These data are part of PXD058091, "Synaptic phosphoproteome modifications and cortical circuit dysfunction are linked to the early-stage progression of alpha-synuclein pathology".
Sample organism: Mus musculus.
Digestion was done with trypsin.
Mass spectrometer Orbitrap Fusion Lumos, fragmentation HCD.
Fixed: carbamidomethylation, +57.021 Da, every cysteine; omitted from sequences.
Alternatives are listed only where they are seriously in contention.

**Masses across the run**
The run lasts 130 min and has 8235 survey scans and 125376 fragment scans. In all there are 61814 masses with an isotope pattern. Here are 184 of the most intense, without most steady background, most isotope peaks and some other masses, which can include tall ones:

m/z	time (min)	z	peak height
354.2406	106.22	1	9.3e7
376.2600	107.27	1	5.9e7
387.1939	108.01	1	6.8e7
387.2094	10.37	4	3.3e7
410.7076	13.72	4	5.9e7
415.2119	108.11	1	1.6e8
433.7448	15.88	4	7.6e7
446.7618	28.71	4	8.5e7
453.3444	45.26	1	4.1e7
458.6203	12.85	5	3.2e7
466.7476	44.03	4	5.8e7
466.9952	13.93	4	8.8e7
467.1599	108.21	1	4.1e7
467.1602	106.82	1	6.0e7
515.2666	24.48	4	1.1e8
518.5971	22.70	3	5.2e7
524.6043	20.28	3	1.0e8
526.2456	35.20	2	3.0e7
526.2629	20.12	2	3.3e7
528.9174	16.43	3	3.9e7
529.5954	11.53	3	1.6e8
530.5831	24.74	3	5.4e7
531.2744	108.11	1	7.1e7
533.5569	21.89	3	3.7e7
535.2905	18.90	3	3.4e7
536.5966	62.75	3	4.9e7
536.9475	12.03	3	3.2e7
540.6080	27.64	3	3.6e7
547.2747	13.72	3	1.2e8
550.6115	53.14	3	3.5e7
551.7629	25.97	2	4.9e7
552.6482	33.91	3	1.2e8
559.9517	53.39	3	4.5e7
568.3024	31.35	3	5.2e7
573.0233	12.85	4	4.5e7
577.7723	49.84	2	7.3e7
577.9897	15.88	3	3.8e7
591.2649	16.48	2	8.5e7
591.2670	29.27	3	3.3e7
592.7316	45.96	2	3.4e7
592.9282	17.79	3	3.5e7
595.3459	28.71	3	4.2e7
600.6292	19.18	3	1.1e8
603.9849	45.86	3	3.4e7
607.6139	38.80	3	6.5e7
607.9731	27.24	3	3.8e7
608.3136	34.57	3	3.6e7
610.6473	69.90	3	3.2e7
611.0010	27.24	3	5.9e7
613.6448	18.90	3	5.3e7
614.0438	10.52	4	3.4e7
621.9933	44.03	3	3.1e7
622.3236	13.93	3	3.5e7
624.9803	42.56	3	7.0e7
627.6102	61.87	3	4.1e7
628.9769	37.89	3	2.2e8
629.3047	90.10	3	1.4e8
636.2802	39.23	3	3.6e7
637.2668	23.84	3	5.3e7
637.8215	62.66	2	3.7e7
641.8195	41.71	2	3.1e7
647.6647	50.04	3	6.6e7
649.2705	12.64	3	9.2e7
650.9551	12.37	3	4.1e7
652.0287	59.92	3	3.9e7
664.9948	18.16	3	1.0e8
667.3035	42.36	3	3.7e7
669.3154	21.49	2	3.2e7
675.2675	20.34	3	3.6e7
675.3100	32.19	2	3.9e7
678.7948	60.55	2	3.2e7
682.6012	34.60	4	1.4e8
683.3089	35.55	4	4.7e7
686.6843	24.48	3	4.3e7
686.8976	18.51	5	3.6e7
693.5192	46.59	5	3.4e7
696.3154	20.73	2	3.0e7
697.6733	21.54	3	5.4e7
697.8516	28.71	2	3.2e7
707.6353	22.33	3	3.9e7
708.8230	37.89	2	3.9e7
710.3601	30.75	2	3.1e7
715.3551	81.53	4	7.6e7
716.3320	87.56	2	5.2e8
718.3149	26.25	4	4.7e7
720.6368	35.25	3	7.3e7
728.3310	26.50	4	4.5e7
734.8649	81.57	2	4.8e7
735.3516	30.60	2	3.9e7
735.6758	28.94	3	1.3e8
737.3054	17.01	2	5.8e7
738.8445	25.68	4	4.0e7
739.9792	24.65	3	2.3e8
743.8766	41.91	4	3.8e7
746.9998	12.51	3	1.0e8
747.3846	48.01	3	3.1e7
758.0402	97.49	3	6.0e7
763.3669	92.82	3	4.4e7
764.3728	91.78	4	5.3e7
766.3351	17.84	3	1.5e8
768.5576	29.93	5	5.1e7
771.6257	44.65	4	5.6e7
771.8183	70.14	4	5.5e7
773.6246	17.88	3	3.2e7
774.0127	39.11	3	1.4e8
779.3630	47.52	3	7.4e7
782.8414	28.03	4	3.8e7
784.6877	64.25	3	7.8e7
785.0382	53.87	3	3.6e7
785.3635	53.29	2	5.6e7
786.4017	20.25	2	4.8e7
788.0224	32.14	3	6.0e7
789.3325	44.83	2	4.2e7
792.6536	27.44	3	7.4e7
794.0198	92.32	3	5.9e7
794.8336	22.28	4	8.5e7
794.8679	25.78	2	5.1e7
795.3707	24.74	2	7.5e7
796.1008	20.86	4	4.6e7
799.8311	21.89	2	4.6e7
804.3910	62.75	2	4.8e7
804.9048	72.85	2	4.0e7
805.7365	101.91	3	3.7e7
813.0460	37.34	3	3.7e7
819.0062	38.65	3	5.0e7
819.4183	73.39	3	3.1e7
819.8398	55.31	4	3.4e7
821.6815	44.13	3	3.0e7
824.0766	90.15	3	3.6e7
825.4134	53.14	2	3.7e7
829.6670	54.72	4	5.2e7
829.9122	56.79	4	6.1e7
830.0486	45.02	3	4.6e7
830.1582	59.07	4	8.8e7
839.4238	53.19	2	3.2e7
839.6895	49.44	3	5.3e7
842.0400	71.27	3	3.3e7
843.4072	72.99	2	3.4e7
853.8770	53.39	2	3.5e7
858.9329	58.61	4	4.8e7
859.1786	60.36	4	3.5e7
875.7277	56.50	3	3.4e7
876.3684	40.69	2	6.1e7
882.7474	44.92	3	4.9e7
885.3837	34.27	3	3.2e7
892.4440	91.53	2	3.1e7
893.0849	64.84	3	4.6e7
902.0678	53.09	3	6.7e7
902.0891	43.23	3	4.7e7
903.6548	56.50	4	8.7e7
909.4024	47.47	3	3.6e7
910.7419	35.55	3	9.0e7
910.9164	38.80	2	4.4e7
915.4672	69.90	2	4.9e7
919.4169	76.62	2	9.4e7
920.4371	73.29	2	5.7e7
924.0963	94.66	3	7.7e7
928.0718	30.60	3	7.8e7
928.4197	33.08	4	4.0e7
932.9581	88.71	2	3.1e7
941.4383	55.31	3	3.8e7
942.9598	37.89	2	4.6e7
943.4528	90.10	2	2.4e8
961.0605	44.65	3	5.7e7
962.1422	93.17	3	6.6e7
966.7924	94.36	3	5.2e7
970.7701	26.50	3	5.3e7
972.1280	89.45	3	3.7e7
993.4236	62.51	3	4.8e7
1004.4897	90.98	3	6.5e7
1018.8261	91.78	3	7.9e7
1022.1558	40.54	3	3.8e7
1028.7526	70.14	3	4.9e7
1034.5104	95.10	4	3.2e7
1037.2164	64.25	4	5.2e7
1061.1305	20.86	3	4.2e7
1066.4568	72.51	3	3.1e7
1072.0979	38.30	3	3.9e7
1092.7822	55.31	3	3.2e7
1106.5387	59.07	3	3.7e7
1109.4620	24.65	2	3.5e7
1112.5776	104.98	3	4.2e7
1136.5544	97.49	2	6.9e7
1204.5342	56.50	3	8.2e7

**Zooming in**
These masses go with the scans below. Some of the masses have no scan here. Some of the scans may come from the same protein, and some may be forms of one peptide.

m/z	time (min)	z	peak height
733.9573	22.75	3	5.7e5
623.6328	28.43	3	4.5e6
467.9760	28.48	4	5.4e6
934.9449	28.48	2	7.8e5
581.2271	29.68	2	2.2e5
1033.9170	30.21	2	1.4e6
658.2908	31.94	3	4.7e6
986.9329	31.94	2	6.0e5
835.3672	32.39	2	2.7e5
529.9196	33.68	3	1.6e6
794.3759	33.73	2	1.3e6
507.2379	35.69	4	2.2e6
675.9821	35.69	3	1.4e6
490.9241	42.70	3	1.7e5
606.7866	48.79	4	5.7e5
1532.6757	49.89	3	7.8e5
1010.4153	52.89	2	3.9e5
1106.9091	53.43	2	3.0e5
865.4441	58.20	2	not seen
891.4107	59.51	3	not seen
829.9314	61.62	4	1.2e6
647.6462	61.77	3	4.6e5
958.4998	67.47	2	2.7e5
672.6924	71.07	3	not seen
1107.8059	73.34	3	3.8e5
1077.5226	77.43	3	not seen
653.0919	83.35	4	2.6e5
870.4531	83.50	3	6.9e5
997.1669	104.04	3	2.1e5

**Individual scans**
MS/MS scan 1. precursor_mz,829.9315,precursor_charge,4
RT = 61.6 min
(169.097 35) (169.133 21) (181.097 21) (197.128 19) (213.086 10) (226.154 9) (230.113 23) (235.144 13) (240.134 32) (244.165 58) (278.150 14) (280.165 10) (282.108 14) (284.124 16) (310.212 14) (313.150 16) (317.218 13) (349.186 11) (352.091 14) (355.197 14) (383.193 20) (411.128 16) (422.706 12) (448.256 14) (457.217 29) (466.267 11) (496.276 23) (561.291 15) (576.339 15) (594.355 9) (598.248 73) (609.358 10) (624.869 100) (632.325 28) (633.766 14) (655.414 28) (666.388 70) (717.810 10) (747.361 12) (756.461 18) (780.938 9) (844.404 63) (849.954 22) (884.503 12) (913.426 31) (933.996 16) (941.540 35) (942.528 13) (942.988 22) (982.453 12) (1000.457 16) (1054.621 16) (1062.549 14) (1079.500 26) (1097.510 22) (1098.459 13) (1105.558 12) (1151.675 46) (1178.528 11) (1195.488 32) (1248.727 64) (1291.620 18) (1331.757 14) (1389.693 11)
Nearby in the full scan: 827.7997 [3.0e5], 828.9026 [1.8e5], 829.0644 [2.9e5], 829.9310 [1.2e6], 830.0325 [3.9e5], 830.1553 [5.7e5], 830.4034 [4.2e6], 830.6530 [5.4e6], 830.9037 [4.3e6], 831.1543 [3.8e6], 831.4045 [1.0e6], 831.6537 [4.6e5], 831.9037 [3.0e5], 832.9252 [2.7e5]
Matches:
1) QPQITM(ox)IPPSAQPPRTQT(ph)PPLGQTPQLGLK (confidence 0.70)
2) QPQIT(ph)M(ox)IPPSAQPPRTQTPPLGQTPQLGLK (confidence 0.10)
3) QPQITM(ox)IPPSAQPPRT(ph)QTPPLGQTPQLGLK (confidence 0.05)
Protein: Eukaryotic translation initiation factor 4 gamma 2 (Eif4g2, Q62448)
Assignments (best match):
y12(2+)	624.87
y13-H3PO4(2+)	666.39
y12	1248.73
y11	1151.68
y9	941.54
y6	655.41
y7	756.46
b12-NH3	1291.62
internal TQT(ph)	411.13
y10	1054.62
y11(2+)	576.34
y13-H3PO4	1331.76
y3	317.22
y15-H3PO4(2+)	780.94

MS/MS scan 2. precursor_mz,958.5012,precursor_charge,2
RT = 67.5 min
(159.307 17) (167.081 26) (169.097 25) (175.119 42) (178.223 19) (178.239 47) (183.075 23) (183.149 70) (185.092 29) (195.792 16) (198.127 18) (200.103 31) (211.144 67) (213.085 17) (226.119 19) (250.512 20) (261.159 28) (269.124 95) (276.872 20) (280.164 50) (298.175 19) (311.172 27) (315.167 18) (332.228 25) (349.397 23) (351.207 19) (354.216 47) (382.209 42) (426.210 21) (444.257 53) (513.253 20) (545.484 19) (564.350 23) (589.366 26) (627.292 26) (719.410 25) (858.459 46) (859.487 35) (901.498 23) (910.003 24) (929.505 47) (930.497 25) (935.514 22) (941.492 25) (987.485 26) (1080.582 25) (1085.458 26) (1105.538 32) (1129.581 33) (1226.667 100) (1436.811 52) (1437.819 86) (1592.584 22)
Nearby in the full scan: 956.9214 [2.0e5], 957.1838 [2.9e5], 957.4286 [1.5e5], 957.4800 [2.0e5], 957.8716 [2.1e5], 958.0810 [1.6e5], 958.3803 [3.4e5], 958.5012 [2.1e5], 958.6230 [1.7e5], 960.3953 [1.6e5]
Matches:
1) AQS(ph)LPLPSLAGPDASVGKK (confidence 0.90)
Protein: Spectrin beta chain (Sptb, Q3UGX2)
Assignments:
y13	1226.67
b3-H3PO4	269.12
y15 13C	1437.82
y15	1436.81
internal LPS-H2O	280.16
y10	929.51
y9	858.46
b4-H3PO4	382.21
b2	200.10
b9	987.49
y6	589.37
y3	332.23
b2-NH3	183.08
internal AGP	226.12
internal LPS	298.18
internal ASVG	315.17

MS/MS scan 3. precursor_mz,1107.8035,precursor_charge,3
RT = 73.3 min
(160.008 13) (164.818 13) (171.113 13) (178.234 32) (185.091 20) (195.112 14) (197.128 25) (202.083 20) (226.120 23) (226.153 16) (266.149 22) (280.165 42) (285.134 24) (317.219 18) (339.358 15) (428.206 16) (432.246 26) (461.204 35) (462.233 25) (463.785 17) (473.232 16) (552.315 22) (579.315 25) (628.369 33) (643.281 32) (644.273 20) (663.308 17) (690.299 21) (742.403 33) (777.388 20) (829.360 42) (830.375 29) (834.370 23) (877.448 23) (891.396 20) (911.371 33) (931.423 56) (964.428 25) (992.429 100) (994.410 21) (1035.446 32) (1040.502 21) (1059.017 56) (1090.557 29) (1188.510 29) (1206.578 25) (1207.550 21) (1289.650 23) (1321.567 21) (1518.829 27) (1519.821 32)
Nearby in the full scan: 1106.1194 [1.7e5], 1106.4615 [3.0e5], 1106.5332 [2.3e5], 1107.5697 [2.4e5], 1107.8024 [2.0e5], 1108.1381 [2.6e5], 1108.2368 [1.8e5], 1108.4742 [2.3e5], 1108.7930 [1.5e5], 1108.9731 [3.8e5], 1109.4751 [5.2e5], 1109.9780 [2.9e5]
Matches:
1) HFTEQWYPVT(ph)LPTGSGGSGGM(ox)GSGGGGGSGGGSGGK (confidence 0.35)
2) HFTEQWYPVTLPTGSGGS(ph)GGM(ox)GSGGGGGSGGGSGGK (confidence 0.20)
3) HFTEQWYPVTLPTGS(ph)GGSGGM(ox)GSGGGGGSGGGSGGK (confidence 0.20)
4) HFTEQWYPVTLPT(ph)GSGGSGGM(ox)GSGGGGGSGGGSGGK (confidence 0.15)
Protein: Ras/Rap GTPase-activating protein SynGAP (Syngap1, F6SEU4)
Assignments (best match):
b7	992.43
b6	829.36
y25-H2O(2+)	911.37
y15	1035.45
b5	643.28
a7	964.43
y6	462.23
b2	285.13
y12	834.37
internal GSG	202.08
y13	891.40
y9	663.31

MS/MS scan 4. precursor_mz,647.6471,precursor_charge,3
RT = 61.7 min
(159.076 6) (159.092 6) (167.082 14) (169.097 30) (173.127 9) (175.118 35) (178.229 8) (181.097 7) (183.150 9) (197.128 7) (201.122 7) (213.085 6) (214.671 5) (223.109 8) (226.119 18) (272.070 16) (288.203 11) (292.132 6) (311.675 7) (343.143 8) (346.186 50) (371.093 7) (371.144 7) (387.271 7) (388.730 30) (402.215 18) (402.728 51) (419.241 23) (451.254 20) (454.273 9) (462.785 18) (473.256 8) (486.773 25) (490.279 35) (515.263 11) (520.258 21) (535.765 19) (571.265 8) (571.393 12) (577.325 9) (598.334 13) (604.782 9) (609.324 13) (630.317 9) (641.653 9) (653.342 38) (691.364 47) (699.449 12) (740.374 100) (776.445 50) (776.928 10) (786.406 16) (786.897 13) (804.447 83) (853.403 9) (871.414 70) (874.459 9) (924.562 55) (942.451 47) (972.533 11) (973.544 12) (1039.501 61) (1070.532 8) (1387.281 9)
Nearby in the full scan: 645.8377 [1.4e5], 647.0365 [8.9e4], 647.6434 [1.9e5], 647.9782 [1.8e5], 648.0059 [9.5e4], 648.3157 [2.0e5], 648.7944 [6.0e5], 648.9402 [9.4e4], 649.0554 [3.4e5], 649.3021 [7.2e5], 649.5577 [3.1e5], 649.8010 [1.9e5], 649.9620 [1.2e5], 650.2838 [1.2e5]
Matches:
1) ASIHRGS(ph)IPAMSYAPFR (confidence 0.98)
Protein: Ras/Rap GTPase-activating protein SynGAP (Syngap1, F6SEU4)
Assignments:
y6	740.37
b8-H3PO4	804.45
y7	871.41
y9	1039.50
b8-H3PO4(2+)	402.73
b7-H3PO4(2+)	346.19
y8	942.45
b7-H3PO4	691.36
y5	653.34
y1	175.12
y4	490.28
internal PA	169.10
b10-H3PO4(2+)	486.77
y3	419.24
y9(2+)	520.26
b9-H3PO4(2+)	451.25
b10(2+)	535.77
y3-NH3	402.22
y14-H3PO4(2+)	786.41
b10-H3PO4 13C	973.54
b10-H3PO4	972.53
y7-H2O	853.40
internal SI-CO	173.13
y4-NH3	473.26
internal SI	201.12
b6(2+)	311.68
b2	159.08

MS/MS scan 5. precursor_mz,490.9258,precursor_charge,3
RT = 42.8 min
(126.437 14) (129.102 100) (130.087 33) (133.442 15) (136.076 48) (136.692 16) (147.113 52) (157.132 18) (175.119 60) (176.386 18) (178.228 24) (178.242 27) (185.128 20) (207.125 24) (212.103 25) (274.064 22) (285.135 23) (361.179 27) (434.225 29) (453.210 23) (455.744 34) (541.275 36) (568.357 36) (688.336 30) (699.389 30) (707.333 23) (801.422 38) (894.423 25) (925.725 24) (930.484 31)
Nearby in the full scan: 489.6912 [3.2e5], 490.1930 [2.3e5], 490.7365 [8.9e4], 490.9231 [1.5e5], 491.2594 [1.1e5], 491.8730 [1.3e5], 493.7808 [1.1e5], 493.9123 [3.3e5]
Matches:
1) IAEQVEIFHQEK (confidence 0.90)
Protein: Catenin alpha-2 (Ctnna2, Q61301)
Assignments:
y1-H2O	129.10
y1	147.11
y6	801.42
y4	541.28
y1-NH3	130.09
b8	930.48
y5	688.34
b2	185.13
a2	157.13

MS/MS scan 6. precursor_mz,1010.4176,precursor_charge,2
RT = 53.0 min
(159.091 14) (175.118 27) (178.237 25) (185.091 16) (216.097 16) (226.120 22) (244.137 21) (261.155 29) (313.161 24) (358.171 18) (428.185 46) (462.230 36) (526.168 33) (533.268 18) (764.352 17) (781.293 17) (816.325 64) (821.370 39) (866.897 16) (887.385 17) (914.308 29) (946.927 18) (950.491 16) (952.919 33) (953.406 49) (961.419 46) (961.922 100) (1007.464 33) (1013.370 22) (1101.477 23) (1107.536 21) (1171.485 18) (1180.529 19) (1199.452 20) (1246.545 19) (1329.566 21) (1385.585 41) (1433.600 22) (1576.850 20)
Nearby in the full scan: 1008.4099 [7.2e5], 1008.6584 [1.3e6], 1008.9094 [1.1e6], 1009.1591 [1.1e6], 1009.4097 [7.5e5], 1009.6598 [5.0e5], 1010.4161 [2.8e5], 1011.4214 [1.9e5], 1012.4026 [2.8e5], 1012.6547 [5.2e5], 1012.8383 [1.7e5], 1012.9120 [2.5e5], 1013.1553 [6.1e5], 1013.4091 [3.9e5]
Matches:
1) RSS(ph)DSWDVWGSGSASNNK (confidence 0.55)
2) RS(ph)SDSWDVWGSGSASNNK (confidence 0.40)
Protein: ADP-ribosylation factor GTPase-activating protein 1 (Arfgap1, Q9EPJ9)
Assignments (best match):
p-H3PO4(2+) 13C	961.92
b7-H3PO4	816.33
p-H3PO4(2+)	961.42
b4-H3PO4	428.19
y9	821.37
y4	462.23
b4	526.17
y10	1007.46
b7	914.31
y2	261.16
b3-H3PO4	313.16
b9-H3PO4	1101.48
b8	1013.37
b2	244.14
b9	1199.45
y5	533.27
y3-NH3	358.17
y8	764.35
internal GSA	216.10
Imm-W	159.09

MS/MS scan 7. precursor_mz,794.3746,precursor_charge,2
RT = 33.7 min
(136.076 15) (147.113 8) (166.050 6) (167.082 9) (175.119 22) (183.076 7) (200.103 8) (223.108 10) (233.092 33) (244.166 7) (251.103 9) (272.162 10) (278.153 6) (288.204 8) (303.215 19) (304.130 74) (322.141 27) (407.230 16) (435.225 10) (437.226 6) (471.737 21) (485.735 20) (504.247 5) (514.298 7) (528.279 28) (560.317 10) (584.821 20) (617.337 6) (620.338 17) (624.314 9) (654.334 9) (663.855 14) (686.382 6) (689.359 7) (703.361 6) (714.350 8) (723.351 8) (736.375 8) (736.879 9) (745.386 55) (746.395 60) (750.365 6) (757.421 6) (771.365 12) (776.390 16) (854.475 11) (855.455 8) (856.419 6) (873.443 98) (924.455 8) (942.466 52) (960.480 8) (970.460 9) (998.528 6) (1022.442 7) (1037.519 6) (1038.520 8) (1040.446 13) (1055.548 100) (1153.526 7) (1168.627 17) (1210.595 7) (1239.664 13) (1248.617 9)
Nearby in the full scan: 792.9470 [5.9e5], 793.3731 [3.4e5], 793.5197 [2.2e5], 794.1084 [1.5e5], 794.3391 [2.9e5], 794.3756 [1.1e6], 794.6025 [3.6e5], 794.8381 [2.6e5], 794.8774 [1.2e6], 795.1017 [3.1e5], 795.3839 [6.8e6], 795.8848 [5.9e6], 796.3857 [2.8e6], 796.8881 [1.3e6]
Matches:
1) YSALLS(ph)PSEQEKR (confidence 0.99)
Protein: Arf-GAP with coiled-coil, ANK repeat and PH domain-containing protein 2 (Acap2, Q6ZQK5)
Assignments:
y9-H3PO4	1055.55
y7	873.44
b3-H2O	304.13
p-H3PO4(2+)	745.39
y8-H3PO4	942.47
b2-H2O	233.09
y9-H3PO4(2+)	528.28
b3	322.14
y1	175.12
y8-H3PO4(2+)	471.74
y10-H3PO4(2+)	584.82
y2	303.22
y11-H3PO4(2+)	620.34
y10-H3PO4	1168.63
y6	776.39
a4	407.23
Imm-Y	136.08
y12-H3PO4(2+)	663.86
y11-H3PO4	1239.66
y8	1040.45
a2	223.11
y4	560.32
b4	435.23
internal SAL	272.16
b2	251.10
y9	1153.53
y5	689.36
b6-H3PO4	617.34
y7(2+)	437.23
y7-NH3	856.42

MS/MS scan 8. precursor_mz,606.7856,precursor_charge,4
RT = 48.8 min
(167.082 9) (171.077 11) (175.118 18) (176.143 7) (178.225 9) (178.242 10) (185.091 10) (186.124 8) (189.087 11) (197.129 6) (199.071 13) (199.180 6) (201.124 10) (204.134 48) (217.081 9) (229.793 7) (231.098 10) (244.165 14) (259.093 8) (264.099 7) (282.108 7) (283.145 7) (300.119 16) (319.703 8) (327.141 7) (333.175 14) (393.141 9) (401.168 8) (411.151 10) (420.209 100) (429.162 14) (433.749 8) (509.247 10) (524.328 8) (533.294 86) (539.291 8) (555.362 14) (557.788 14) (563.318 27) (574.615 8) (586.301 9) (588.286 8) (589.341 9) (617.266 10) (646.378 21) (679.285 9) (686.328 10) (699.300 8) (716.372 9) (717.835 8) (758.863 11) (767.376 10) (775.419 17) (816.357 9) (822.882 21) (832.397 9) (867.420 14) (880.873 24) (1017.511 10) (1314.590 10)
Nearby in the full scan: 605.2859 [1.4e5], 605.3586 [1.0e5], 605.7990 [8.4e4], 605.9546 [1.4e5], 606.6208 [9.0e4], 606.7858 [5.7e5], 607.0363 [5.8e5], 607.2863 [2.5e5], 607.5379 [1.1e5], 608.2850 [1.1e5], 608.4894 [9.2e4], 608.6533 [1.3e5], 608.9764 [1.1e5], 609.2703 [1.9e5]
Matches:
1) ESTESS(ph)PGKHLVTSEELISEGK (confidence 0.55)
2) ESTES(ph)SPGKHLVTSEELISEGK (confidence 0.10)
3) ESTESSPGKHLVTS(ph)EELISEGK (confidence 0.05)
4) EST(ph)ESSPGKHLVTSEELISEGK (confidence 0.05)
Protein: ADP-sugar pyrophosphatase (Nudt5, Q9JKX6), if the peptide is right
Assignments (best match):
y4	420.21
y5	533.29
y2	204.13
b16-H2O(2+)	880.87
y6	646.38
y7	775.42
b3-H2O	300.12
b4-H2O	429.16
y3	333.18
b2-H2O	199.07
a2	189.09
internal VT	201.12
internal TE	231.10
b11(2+)	617.27
b2	217.08
b15-H2O(2+)	816.36
y2-H2O	186.12
internal EE	259.09

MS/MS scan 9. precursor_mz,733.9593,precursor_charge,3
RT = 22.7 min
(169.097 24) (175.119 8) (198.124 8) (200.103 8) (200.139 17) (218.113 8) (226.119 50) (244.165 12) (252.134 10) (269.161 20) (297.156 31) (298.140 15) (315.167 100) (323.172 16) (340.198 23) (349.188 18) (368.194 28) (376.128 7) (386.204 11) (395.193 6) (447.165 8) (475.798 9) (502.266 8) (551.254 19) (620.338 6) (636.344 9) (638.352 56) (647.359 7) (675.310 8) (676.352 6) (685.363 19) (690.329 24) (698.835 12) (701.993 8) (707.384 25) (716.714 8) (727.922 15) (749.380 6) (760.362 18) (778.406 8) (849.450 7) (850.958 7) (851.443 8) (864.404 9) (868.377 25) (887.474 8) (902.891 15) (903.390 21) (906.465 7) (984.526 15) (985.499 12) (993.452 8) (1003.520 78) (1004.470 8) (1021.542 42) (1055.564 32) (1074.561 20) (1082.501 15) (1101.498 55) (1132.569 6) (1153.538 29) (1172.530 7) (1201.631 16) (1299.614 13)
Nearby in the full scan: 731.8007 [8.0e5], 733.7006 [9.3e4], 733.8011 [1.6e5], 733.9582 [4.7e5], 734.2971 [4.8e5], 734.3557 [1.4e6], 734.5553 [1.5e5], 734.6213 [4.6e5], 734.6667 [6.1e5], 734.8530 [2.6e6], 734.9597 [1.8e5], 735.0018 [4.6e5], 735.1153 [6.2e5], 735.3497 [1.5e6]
Matches:
1) AKS(ph)PSSDS(ph)WTCADASTGRR (confidence 0.50)
2) AKS(ph)PSSDSWT(ph)CADASTGRR (confidence 0.15)
3) AKS(ph)PSS(ph)DSWTCADASTGRR (confidence 0.15)
4) AKS(ph)PS(ph)SDSWTCADASTGRR (confidence 0.10)
Protein: ADP-ribosylation factor GTPase-activating protein 1 (Arfgap1, Q9EPJ9)
Assignments (best match):
y16-H3PO4(2+)	868.38
b3-H3PO4	269.16
b2	200.14
y1	175.12
y9	993.45
b4-NH3	447.17
y12-H3PO4(2+)	675.31
y6	647.36

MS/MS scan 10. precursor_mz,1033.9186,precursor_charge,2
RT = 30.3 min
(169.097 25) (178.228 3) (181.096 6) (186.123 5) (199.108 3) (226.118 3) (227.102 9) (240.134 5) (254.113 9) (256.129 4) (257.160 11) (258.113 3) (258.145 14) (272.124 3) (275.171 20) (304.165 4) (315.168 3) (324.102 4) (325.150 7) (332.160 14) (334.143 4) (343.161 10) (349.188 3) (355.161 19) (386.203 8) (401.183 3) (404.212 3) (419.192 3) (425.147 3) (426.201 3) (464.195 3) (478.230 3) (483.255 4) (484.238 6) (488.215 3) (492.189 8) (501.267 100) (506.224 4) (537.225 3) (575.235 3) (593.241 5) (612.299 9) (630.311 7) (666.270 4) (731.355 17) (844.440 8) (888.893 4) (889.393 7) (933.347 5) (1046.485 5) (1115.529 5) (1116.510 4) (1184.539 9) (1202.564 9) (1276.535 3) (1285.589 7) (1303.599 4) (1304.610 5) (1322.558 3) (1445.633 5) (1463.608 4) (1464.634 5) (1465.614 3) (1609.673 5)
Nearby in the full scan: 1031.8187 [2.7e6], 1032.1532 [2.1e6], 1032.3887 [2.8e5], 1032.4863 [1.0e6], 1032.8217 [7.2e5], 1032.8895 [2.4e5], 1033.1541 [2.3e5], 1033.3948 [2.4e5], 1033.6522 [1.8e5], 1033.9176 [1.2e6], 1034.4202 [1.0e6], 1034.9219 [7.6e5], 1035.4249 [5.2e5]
Matches:
1) SSPAYCTSS(ph)SDITEPEQK (confidence 0.60)
2) SSPAYCTS(ph)SSDITEPEQK (confidence 0.25)
3) SSPAYCTSSS(ph)DITEPEQK (confidence 0.10)
Protein: Ras/Rap GTPase-activating protein SynGAP (Syngap1, F6SEU4)
Assignments (best match):
y4	501.27
internal PA	169.10
y2	275.17
internal PEQ	355.16
y6	731.36
y2-NH3	258.15
internal PAY	332.16
y2-H2O	257.16
b4	343.16
y5-H2O	612.30
y11-H3PO4	1202.56
b3-H2O	254.11
internal EP	227.10
internal PAYC	492.19
y7	844.44
y3-H2O	386.20
b4-H2O	325.15
y5	630.31
y4-NH3	484.24
y12-H3PO4 13C	1304.61
internal PAYCT	593.24
y10-H3PO4	1115.53
internal YC	324.10
y12-H3PO4	1303.60
b5	506.22
internal SPA	256.13
y4-H2O	483.26
b5-H2O	488.22
y3	404.21
internal YCT	425.15
a4	315.17
internal EP-CO	199.11
b3	272.12
internal SPAY	419.19
a5	478.23

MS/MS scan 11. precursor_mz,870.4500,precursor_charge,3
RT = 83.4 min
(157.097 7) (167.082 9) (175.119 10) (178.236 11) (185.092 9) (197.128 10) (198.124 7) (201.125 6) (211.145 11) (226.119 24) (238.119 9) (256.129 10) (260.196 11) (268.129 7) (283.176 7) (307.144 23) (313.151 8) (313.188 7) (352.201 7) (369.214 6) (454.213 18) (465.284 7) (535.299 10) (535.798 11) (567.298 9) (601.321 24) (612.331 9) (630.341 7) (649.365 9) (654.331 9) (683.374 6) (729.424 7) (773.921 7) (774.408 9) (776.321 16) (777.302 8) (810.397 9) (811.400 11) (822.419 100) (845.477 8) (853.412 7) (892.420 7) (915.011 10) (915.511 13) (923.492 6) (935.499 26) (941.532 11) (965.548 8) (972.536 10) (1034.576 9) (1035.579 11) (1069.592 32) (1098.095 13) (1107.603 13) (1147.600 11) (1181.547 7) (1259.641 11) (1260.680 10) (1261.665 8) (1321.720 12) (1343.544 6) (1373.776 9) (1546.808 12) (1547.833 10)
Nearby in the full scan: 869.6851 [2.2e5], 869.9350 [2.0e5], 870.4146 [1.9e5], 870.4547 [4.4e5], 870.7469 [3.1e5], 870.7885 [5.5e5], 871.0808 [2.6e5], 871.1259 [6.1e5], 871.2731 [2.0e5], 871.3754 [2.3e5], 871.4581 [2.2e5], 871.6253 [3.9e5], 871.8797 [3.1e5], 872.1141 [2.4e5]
Matches:
1) STKPSLS(ph)PGKPQSSLVIPASLFCK (confidence 0.65)
2) STKPS(ph)LSPGKPQSSLVIPASLFCK (confidence 0.25)
Protein: Guanylate cyclase soluble subunit alpha-1 (Gucy1a1, Q9ERL9)
Assignments (best match):
y7	822.42
y8	935.50
y2	307.14
y3	454.21
y21-H3PO4(2+)	1098.10
y17(2+) 13C	915.51
y12	1321.72
y9 13C	1035.58
internal PAS	256.13
y17(2+)	915.01
y9	1034.58
y5	654.33
internal PAS-H2O	238.12
y4	567.30
y23(2+)	1261.67
b10-H3PO4	965.55
internal PQS	313.15
b17-H3PO4(2+)	845.48
internal PGK	283.18
y14(2+)	773.92
internal KPS	313.19
b7-H3PO4	683.37
internal IPAS	369.21

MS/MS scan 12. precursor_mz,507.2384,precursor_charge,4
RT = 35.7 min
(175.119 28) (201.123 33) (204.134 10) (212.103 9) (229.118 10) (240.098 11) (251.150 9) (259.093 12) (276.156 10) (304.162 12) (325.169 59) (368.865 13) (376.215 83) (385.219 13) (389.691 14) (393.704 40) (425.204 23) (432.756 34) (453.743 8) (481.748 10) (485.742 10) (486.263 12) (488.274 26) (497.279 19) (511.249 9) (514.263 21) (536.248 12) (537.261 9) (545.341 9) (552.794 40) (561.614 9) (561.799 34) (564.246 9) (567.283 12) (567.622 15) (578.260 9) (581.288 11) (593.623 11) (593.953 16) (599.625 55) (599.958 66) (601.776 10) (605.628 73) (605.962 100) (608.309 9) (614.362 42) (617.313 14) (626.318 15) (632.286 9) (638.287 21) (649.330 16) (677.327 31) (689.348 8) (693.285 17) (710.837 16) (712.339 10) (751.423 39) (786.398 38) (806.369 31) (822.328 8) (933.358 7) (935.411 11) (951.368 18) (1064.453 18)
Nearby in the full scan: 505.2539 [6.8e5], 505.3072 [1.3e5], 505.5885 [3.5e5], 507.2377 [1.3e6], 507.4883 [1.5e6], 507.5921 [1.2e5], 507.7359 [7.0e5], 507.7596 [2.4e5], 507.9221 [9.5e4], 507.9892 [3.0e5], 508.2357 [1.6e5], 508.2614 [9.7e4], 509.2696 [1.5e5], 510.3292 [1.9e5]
Matches:
1) LDREYEEEIHS(ph)LKER (confidence 0.99)
Protein: a variant or close relative of Ras/Rap GTPase-activating protein SynGAP (Syngap1, F6SEU4)
Assignments:
y6-H3PO4(2+)	376.22
y5-H3PO4	614.36
y6-H3PO4	751.42
y9-H3PO4(2+)	561.80
y7-H3PO4(2+)	432.76
a2	201.12
b5	677.33
b6	806.37
y1	175.12
y6(2+)	425.20
b4	514.26
y14(3+)	638.29
y8-H3PO4(2+)	497.28
b8	1064.45
a5	649.33
y10-H3PO4(2+)	626.32
b3	385.22
y2	304.16
b7	935.41
y7(2+)	481.75
y5	712.34
b2	229.12
internal REYE	578.26
y8-H2O(2+)	537.26
internal DREY	564.25
y4	545.34

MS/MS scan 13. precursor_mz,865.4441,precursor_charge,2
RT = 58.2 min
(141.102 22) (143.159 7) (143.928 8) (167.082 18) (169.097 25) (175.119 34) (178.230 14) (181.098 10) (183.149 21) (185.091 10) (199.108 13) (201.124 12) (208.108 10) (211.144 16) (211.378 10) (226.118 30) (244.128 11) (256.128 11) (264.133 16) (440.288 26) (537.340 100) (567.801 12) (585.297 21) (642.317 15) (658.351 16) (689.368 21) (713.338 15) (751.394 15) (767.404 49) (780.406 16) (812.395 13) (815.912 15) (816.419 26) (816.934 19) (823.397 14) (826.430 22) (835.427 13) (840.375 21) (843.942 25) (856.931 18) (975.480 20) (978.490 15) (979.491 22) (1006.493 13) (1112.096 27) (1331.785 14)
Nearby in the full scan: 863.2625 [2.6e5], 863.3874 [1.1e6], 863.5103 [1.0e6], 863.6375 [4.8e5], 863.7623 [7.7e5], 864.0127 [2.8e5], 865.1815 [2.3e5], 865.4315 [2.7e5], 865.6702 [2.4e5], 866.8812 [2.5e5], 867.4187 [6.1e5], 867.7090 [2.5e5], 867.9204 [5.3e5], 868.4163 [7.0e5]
Matches:
1) LPAGSSELALSS(ph)PPPVK (confidence 0.70)
2) LPAGSSELALS(ph)SPPPVK (confidence 0.20)
Protein: Regulator of G-protein signaling 12 (Rgs12, Q8CGE9)
Assignments (best match):
y5	537.34
internal PAG	226.12
y4	440.29
b9	826.43
a2	183.15
y9	975.48
p-NH3(2+)	856.93
b2	211.14
b7	642.32

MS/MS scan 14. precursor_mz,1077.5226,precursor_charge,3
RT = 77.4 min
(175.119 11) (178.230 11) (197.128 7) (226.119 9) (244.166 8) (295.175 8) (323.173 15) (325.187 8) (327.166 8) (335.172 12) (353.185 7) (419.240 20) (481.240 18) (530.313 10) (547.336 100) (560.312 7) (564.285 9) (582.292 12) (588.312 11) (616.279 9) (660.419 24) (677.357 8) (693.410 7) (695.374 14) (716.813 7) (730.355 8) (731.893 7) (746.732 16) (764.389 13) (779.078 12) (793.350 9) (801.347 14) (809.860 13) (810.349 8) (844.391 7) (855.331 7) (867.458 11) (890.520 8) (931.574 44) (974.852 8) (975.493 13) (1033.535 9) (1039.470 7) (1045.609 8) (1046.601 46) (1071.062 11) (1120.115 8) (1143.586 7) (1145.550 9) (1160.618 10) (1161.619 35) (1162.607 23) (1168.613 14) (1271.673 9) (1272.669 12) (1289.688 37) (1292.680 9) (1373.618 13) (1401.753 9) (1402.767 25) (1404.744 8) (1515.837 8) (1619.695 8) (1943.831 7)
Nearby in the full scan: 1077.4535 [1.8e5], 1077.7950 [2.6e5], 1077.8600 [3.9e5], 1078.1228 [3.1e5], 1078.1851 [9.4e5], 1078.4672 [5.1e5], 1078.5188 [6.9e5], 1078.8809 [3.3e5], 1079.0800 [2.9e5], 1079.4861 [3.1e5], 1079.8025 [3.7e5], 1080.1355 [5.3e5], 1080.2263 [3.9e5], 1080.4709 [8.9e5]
Matches:
1) PGPTQTLS(ph)PNGENNNDIIQDNGTIIPFRK (confidence 0.90)
Protein: Microtubule-associated protein RP/EB family member 2 (Mapre2, Q8R001)
Assignments:
y4	547.34
y8	931.57
y5	660.42
b5	481.24
b7	695.37
b8-H3PO4	764.39
b10-H3PO4	975.49
y11-NH3 13C	1272.67
b6	582.29
b4-H2O	335.17
y4-NH3	530.31
y11-NH3	1271.67
b6-H2O	564.29
b7-H2O	677.36
internal PTQ	327.17
a4	325.19
y9	1045.61
b4	353.19

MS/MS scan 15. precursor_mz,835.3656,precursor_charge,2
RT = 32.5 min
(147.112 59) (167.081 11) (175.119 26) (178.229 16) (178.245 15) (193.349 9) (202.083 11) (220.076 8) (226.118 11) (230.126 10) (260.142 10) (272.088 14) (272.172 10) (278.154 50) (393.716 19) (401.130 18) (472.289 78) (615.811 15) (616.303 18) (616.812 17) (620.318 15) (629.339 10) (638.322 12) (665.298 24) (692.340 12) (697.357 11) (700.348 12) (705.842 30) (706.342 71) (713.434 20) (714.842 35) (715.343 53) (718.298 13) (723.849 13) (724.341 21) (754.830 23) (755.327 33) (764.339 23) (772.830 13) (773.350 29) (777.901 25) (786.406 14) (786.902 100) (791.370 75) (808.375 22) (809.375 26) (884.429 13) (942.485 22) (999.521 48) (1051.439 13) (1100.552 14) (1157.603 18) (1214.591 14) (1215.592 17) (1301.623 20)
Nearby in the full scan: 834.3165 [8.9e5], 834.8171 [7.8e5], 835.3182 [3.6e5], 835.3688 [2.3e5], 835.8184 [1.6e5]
Matches:
1) SNS(ph)SGGTGGGDLQPSLR (confidence 0.50)
2) SNSS(ph)GGTGGGDLQPSLR (confidence 0.35)
3) S(ph)NSSGGTGGGDLQPSLR (confidence 0.10)
Protein: Ankyrin repeat domain 50 (Ankrd50, F7BE84)
Assignments (best match):
y4	472.29
y10	999.52
y1	175.12
y9	942.49
y6	713.43
y14	1301.62
y12	1157.60
y13 13C	1215.59
y13	1214.59
y11	1100.55
b2	202.08

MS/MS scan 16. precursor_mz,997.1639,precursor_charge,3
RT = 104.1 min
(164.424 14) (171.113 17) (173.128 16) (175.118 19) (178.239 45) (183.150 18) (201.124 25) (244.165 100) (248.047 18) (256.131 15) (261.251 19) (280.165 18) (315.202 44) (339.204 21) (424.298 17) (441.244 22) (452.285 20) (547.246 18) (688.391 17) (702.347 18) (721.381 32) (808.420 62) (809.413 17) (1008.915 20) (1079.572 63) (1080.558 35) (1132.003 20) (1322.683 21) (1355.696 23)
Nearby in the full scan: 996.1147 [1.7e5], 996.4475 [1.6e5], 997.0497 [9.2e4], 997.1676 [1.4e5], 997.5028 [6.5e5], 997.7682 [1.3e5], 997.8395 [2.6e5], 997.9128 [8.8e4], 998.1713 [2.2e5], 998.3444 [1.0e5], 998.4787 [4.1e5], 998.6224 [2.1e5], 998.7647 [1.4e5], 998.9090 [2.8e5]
Matches:
1) LGAPISSGLS(ph)DLFDLTSGVGTLSGSYVAPK (confidence 0.30)
2) LGAPISS(ph)GLSDLFDLTSGVGTLSGSYVAPK (confidence 0.30)
3) LGAPIS(ph)SGLSDLFDLTSGVGTLSGSYVAPK (confidence 0.15)
4) LGAPISSGLSDLFDLT(ph)SGVGTLSGSYVAPK (confidence 0.10)
Protein: AP-1 complex subunit beta-1 (Ap1b1, O35643)
Assignments (best match):
y2	244.17
y11	1079.57
y8	808.42
y3	315.20
y7	721.38
internal IS	201.12
b14-H3PO4	1355.70
y14	1322.68
b4	339.20
b5	452.29
b2	171.11
internal IS-CO	173.13

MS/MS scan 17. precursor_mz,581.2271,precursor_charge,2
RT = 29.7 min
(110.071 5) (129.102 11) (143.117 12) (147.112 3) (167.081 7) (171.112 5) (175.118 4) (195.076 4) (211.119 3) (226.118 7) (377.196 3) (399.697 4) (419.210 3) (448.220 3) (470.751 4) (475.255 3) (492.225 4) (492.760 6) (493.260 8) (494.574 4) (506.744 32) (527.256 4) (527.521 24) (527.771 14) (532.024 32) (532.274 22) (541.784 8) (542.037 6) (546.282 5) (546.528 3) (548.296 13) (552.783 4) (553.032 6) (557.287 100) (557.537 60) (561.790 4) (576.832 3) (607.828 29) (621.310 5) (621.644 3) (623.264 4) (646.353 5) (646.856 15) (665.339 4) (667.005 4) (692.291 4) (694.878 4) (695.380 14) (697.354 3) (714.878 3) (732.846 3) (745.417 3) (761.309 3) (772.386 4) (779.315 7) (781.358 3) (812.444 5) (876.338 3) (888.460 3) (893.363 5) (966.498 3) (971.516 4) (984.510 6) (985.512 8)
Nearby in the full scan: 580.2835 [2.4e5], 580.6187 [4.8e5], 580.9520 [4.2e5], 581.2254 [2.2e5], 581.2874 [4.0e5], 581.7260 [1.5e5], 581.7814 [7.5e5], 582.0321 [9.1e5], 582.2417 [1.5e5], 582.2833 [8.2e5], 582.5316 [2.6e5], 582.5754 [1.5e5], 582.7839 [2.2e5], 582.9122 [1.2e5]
Matches:
1) GLNSS(ph)MDMAR (confidence 0.60)
2) GLNS(ph)SMDMAR (confidence 0.30)
Protein: Ras/Rap GTPase-activating protein SynGAP (Syngap1, F6SEU4)
Assignments (best match):
a2	143.12
y7-H3PO4	779.32
y8-H3PO4	893.36
b2	171.11
y4	492.23
y1	175.12
y5	623.26
y3	377.20

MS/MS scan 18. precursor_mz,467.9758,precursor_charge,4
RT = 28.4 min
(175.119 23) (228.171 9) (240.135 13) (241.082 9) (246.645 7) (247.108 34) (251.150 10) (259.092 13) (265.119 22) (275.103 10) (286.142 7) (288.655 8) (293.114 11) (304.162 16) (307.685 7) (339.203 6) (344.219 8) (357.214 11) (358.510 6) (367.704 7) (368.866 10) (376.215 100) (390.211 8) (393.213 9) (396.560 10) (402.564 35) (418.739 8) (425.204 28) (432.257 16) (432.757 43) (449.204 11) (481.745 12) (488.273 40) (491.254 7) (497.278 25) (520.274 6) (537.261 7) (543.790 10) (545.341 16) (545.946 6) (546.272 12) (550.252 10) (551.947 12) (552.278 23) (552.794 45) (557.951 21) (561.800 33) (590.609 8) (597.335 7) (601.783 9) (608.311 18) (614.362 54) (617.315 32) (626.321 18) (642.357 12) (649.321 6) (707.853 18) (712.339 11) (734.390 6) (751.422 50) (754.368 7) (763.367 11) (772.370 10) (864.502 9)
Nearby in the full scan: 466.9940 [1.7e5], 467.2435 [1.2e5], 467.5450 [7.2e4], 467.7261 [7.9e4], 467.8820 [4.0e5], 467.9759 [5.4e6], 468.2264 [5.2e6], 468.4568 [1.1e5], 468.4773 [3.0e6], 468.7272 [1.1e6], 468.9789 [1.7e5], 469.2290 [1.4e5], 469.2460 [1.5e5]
Matches:
1) VKEYEEEIHS(ph)LKER (confidence 0.99)
Protein: Ras/Rap GTPase-activating protein SynGAP (Syngap1, F6SEU4)
Assignments:
y6-H3PO4(2+)	376.22
y5-H3PO4	614.36
y6-H3PO4	751.42
y7-H3PO4(2+)	432.76
y9-H3PO4(2+)	561.80
y6(2+)	425.20
y8-H3PO4(2+)	497.28
y1	175.12
internal EY-CO	265.12
y11-H3PO4(2+)	707.85
y10-H3PO4(2+)	626.32
y2	304.16
y4	545.34
y3	432.26
internal EE	259.09
y7(2+)	481.75
y5	712.34
b3	357.21
internal EY	293.11
internal IH	251.15
y12-H3PO4(2+)	772.37
internal KEYE	550.25
internal EY-H2O	275.10
b2	228.17
y9-H2O(2+)	601.78
internal EE-H2O	241.08
y7-H3PO4	864.50
y13(3+)	590.61
y8-H2O(2+)	537.26
y5-H3PO4(2+)	307.69
b5	649.32
b3-H2O	339.20
b4	520.27

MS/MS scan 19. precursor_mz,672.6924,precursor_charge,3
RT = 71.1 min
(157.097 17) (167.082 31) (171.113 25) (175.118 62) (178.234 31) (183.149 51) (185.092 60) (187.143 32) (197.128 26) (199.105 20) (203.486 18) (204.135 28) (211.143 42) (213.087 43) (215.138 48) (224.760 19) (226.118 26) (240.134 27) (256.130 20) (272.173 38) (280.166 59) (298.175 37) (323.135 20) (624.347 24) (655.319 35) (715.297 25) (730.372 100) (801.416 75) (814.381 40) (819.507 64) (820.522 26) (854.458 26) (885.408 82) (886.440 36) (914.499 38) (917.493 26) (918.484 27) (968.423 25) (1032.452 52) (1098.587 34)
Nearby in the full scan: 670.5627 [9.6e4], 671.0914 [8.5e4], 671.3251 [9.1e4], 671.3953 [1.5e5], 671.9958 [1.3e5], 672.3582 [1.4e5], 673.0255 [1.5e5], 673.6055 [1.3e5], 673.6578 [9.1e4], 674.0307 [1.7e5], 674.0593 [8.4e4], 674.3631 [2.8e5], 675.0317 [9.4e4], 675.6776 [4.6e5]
Matches:
1) VKAQS(ph)LPLPSLAGPDASVGK via the M+1 peak (confidence 0.90)
Protein: Spectrin beta chain (Sptb, Q3UGX2)
Assignments:
y8	730.37
y9	801.42
b8-H3PO4	819.51
internal LPS-H2O	280.17
b2-NH3	211.14
y10	914.50
internal LPS	298.18
y12	1098.59
y2	204.14
b8	917.49
internal AGP	226.12

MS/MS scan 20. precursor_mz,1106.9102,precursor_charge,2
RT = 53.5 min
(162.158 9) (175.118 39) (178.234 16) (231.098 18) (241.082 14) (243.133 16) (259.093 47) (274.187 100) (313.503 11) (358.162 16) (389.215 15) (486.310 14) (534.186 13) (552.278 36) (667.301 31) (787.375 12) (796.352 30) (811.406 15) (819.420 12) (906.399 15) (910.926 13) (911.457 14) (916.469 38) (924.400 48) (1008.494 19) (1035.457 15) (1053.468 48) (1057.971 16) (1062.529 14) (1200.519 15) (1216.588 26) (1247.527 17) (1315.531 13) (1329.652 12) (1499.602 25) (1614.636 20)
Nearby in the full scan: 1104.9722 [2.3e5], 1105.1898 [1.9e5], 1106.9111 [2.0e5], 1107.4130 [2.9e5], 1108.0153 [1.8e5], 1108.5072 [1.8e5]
Matches:
1) EELEDDS(ph)DFEQEDYDVR (confidence 0.99)
Protein: Catenin alpha-2 (Ctnna2, Q61301)
Assignments:
y2	274.19
y7	924.40
y8	1053.47
b2	259.09
y1	175.12
y4	552.28
y5	667.30
y6	796.35
y12-H3PO4	1499.60
y13-H3PO4	1614.64
a2	231.10
internal EL	243.13
internal LED	358.16
y7-H2O	906.40
y3	389.22
y8-H2O	1035.46
y9	1200.52
b2-H2O	241.08
y10	1315.53

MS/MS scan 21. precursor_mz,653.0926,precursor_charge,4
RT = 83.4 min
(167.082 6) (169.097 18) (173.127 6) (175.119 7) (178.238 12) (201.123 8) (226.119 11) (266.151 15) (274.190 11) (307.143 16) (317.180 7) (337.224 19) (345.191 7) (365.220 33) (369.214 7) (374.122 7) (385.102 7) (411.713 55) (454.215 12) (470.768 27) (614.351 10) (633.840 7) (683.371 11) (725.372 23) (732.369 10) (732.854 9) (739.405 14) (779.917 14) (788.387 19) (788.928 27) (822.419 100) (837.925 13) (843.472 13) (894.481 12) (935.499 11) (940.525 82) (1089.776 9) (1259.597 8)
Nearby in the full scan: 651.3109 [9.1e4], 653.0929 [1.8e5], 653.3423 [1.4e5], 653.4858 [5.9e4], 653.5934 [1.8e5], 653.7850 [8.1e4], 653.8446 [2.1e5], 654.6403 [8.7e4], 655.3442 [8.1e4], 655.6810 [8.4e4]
Matches:
1) STKPSLS(ph)PGKPQSSLVIPASLFCK (confidence 0.70)
2) STKPSLSPGKPQS(ph)SLVIPASLFCK (confidence 0.10)
Protein: Guanylate cyclase soluble subunit alpha-1 (Gucy1a1, Q9ERL9)
Assignments (best match):
y7	822.42
y7(2+)	411.71
b16-H3PO4(2+)	788.93
y6	725.37
b15(2+)	788.39
internal PA	169.10
y2	307.14
b15-H3PO4(2+)	739.41
b16(2+)	837.93
b17(2+)	894.48
y3	454.22
b7-H3PO4	683.37
internal PQ	226.12
y8	935.50
b6	614.35
internal SL	201.12
b3	317.18
internal IPAS	369.21
internal SL-CO	173.13

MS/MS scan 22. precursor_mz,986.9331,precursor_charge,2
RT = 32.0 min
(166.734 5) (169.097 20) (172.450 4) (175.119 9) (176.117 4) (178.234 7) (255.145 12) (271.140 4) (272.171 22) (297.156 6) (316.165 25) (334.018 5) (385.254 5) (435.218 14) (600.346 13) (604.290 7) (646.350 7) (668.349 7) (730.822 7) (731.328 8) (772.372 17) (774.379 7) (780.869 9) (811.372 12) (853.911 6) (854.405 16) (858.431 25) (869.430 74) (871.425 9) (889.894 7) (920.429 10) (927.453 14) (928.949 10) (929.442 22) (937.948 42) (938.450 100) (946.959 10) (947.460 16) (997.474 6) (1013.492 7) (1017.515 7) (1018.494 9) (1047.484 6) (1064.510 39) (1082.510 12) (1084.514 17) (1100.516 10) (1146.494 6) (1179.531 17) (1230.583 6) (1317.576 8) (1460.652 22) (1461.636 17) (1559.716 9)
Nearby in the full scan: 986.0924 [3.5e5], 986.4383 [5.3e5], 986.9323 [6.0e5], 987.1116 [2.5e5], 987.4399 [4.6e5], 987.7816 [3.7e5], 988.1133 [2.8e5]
Matches:
1) PAFVGSHDHS(ph)EESQLPR (confidence 0.99)
Protein: Dickkopf-related protein 3 (Dkk3, Q9QUN9)
Assignments:
p-H3PO4(2+)	937.95
y9-H3PO4	1064.51
y7	858.43
b3	316.17
y2	272.17
y13-H3PO4	1460.65
b2	169.10
y10-H3PO4	1179.53
y8-H3PO4	927.45
y5	600.35
b8	811.37
y2-NH3	255.15
y14-H3PO4	1559.72
y1	175.12
y13-H3PO4(2+) 13C	731.33
y13-H3PO4(2+)	730.82
b11-H3PO4	1146.49
y3	385.25

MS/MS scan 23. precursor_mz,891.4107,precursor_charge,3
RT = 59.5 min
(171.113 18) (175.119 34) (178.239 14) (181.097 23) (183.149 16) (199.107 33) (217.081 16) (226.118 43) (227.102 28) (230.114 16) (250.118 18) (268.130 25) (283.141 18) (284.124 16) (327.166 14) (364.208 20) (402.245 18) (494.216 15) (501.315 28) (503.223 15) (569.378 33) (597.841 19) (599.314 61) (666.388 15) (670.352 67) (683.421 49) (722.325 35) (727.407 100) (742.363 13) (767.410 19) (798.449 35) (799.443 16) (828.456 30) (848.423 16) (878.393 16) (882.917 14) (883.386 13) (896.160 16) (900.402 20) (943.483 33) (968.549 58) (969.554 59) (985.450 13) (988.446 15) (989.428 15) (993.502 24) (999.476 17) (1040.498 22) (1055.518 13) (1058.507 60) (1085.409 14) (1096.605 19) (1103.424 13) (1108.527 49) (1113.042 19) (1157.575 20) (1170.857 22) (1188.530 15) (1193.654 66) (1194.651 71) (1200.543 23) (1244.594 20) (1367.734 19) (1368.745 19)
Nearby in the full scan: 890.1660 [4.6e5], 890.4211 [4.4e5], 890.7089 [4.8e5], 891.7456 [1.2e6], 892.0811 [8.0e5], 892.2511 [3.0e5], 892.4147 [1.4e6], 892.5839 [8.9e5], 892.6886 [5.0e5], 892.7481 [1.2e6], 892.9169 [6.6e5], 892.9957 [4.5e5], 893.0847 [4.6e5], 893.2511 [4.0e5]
Matches:
1) TQAQHSS(ph)PGEMASSPQGLDNPALLR (confidence 0.60)
2) TQAQHS(ph)SPGEMASSPQGLDNPALLR (confidence 0.25)
Protein: Protein DDI1 homolog 2 (Ddi2, A2ADY9)
Assignments (best match):
y11 13C	1194.65
y11	1193.65
y9 13C	969.55
y9	968.55
y6	683.42
y7	798.45
b7-H3PO4	722.33
y1	175.12
y5	569.38
y13 13C	1368.75
y13	1367.73
y10	1096.61
b3-H2O	283.14
b2	230.11
b3-NH3	284.12
y6-NH3	666.39
b10-H3PO4(2+)	503.22
b10-H2O	1085.41
b10	1103.42

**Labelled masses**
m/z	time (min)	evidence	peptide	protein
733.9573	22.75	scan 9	AKS(ph)PSSDS(ph)WTCADASTGRR (site uncertain)	Arfgap1
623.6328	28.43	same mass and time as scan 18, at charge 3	VKEYEEEIHS(ph)LKER	Syngap1
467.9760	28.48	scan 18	VKEYEEEIHS(ph)LKER	Syngap1
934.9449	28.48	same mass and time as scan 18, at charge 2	VKEYEEEIHS(ph)LKER	Syngap1
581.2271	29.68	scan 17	GLNSS(ph)MDMAR (site uncertain)	Syngap1
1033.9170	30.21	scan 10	SSPAYCTSS(ph)SDITEPEQK (site uncertain)	Syngap1
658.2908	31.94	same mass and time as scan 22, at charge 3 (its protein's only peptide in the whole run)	PAFVGSHDHS(ph)EESQLPR	Dkk3 (rests on one peptide)
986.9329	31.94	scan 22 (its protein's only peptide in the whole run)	PAFVGSHDHS(ph)EESQLPR	Dkk3 (rests on one peptide)
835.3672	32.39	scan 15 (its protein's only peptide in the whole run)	SNS(ph)SGGTGGGDLQPSLR (site uncertain)	Ankrd50 (rests on one peptide)
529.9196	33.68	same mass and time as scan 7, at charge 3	YSALLS(ph)PSEQEKR	Acap2
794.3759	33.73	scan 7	YSALLS(ph)PSEQEKR	Acap2
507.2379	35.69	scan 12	LDREYEEEIHS(ph)LKER	a variant or close relative of Syngap1
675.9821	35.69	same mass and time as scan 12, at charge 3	LDREYEEEIHS(ph)LKER	a variant or close relative of Syngap1
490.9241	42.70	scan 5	IAEQVEIFHQEK	Ctnna2
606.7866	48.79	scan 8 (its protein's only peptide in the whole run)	ESTESS(ph)PGKHLVTSEELISEGK (uncertain)	Nudt5, if the peptide is right (rests on one peptide)
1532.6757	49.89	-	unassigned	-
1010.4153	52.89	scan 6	RSS(ph)DSWDVWGSGSASNNK (site uncertain)	Arfgap1
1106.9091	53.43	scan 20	EELEDDS(ph)DFEQEDYDVR	Ctnna2
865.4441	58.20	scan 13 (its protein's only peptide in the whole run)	LPAGSSELALSS(ph)PPPVK (site uncertain)	Rgs12 (rests on one peptide)
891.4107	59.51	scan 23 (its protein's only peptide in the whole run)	TQAQHSS(ph)PGEMASSPQGLDNPALLR (site uncertain)	Ddi2 (rests on one peptide)
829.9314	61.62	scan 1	QPQITM(ox)IPPSAQPPRTQT(ph)PPLGQTPQLGLK (site uncertain)	Eif4g2
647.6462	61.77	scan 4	ASIHRGS(ph)IPAMSYAPFR	Syngap1
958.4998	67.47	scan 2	AQS(ph)LPLPSLAGPDASVGKK	Sptb
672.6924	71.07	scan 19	VKAQS(ph)LPLPSLAGPDASVGK via the M+1 peak	Sptb
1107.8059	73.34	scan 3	HFTEQWYPVT(ph)LPTGSGGSGGM(ox)GSGGGGGSGGGSGGK (site uncertain)	Syngap1
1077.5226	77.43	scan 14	PGPTQTLS(ph)PNGENNNDIIQDNGTIIPFRK	Mapre2
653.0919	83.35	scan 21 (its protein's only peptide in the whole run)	STKPSLS(ph)PGKPQSSLVIPASLFCK (site uncertain)	Gucy1a1 (rests on one peptide)
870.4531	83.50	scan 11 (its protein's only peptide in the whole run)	STKPSLS(ph)PGKPQSSLVIPASLFCK (site uncertain)	Gucy1a1 (rests on one peptide)
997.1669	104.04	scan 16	LGAPISSGLS(ph)DLFDLTSGVGTLSGSYVAPK (site uncertain)	Ap1b1

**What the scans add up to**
- Scans 2 and 19: 2 peptides of Spectrin beta chain (Sptb, Q3UGX2). These scans cover residues 2296-2316 of its 2329 residues.
- Scans 3, 4, 10, 12, 17 and 18: 6 peptides of Ras/Rap GTPase-activating protein SynGAP (Syngap1, F6SEU4) or of its close relatives.
- Scans 5 and 20: 2 peptides of Catenin alpha-2 (Ctnna2, Q61301). These scans cover residues 634-650 and 683-694 of its 953 residues.
- Scans 6 and 9: 2 peptides of ADP-ribosylation factor GTPase-activating protein 1 (Arfgap1, Q9EPJ9). These scans cover residues 340-375 of its 414 residues.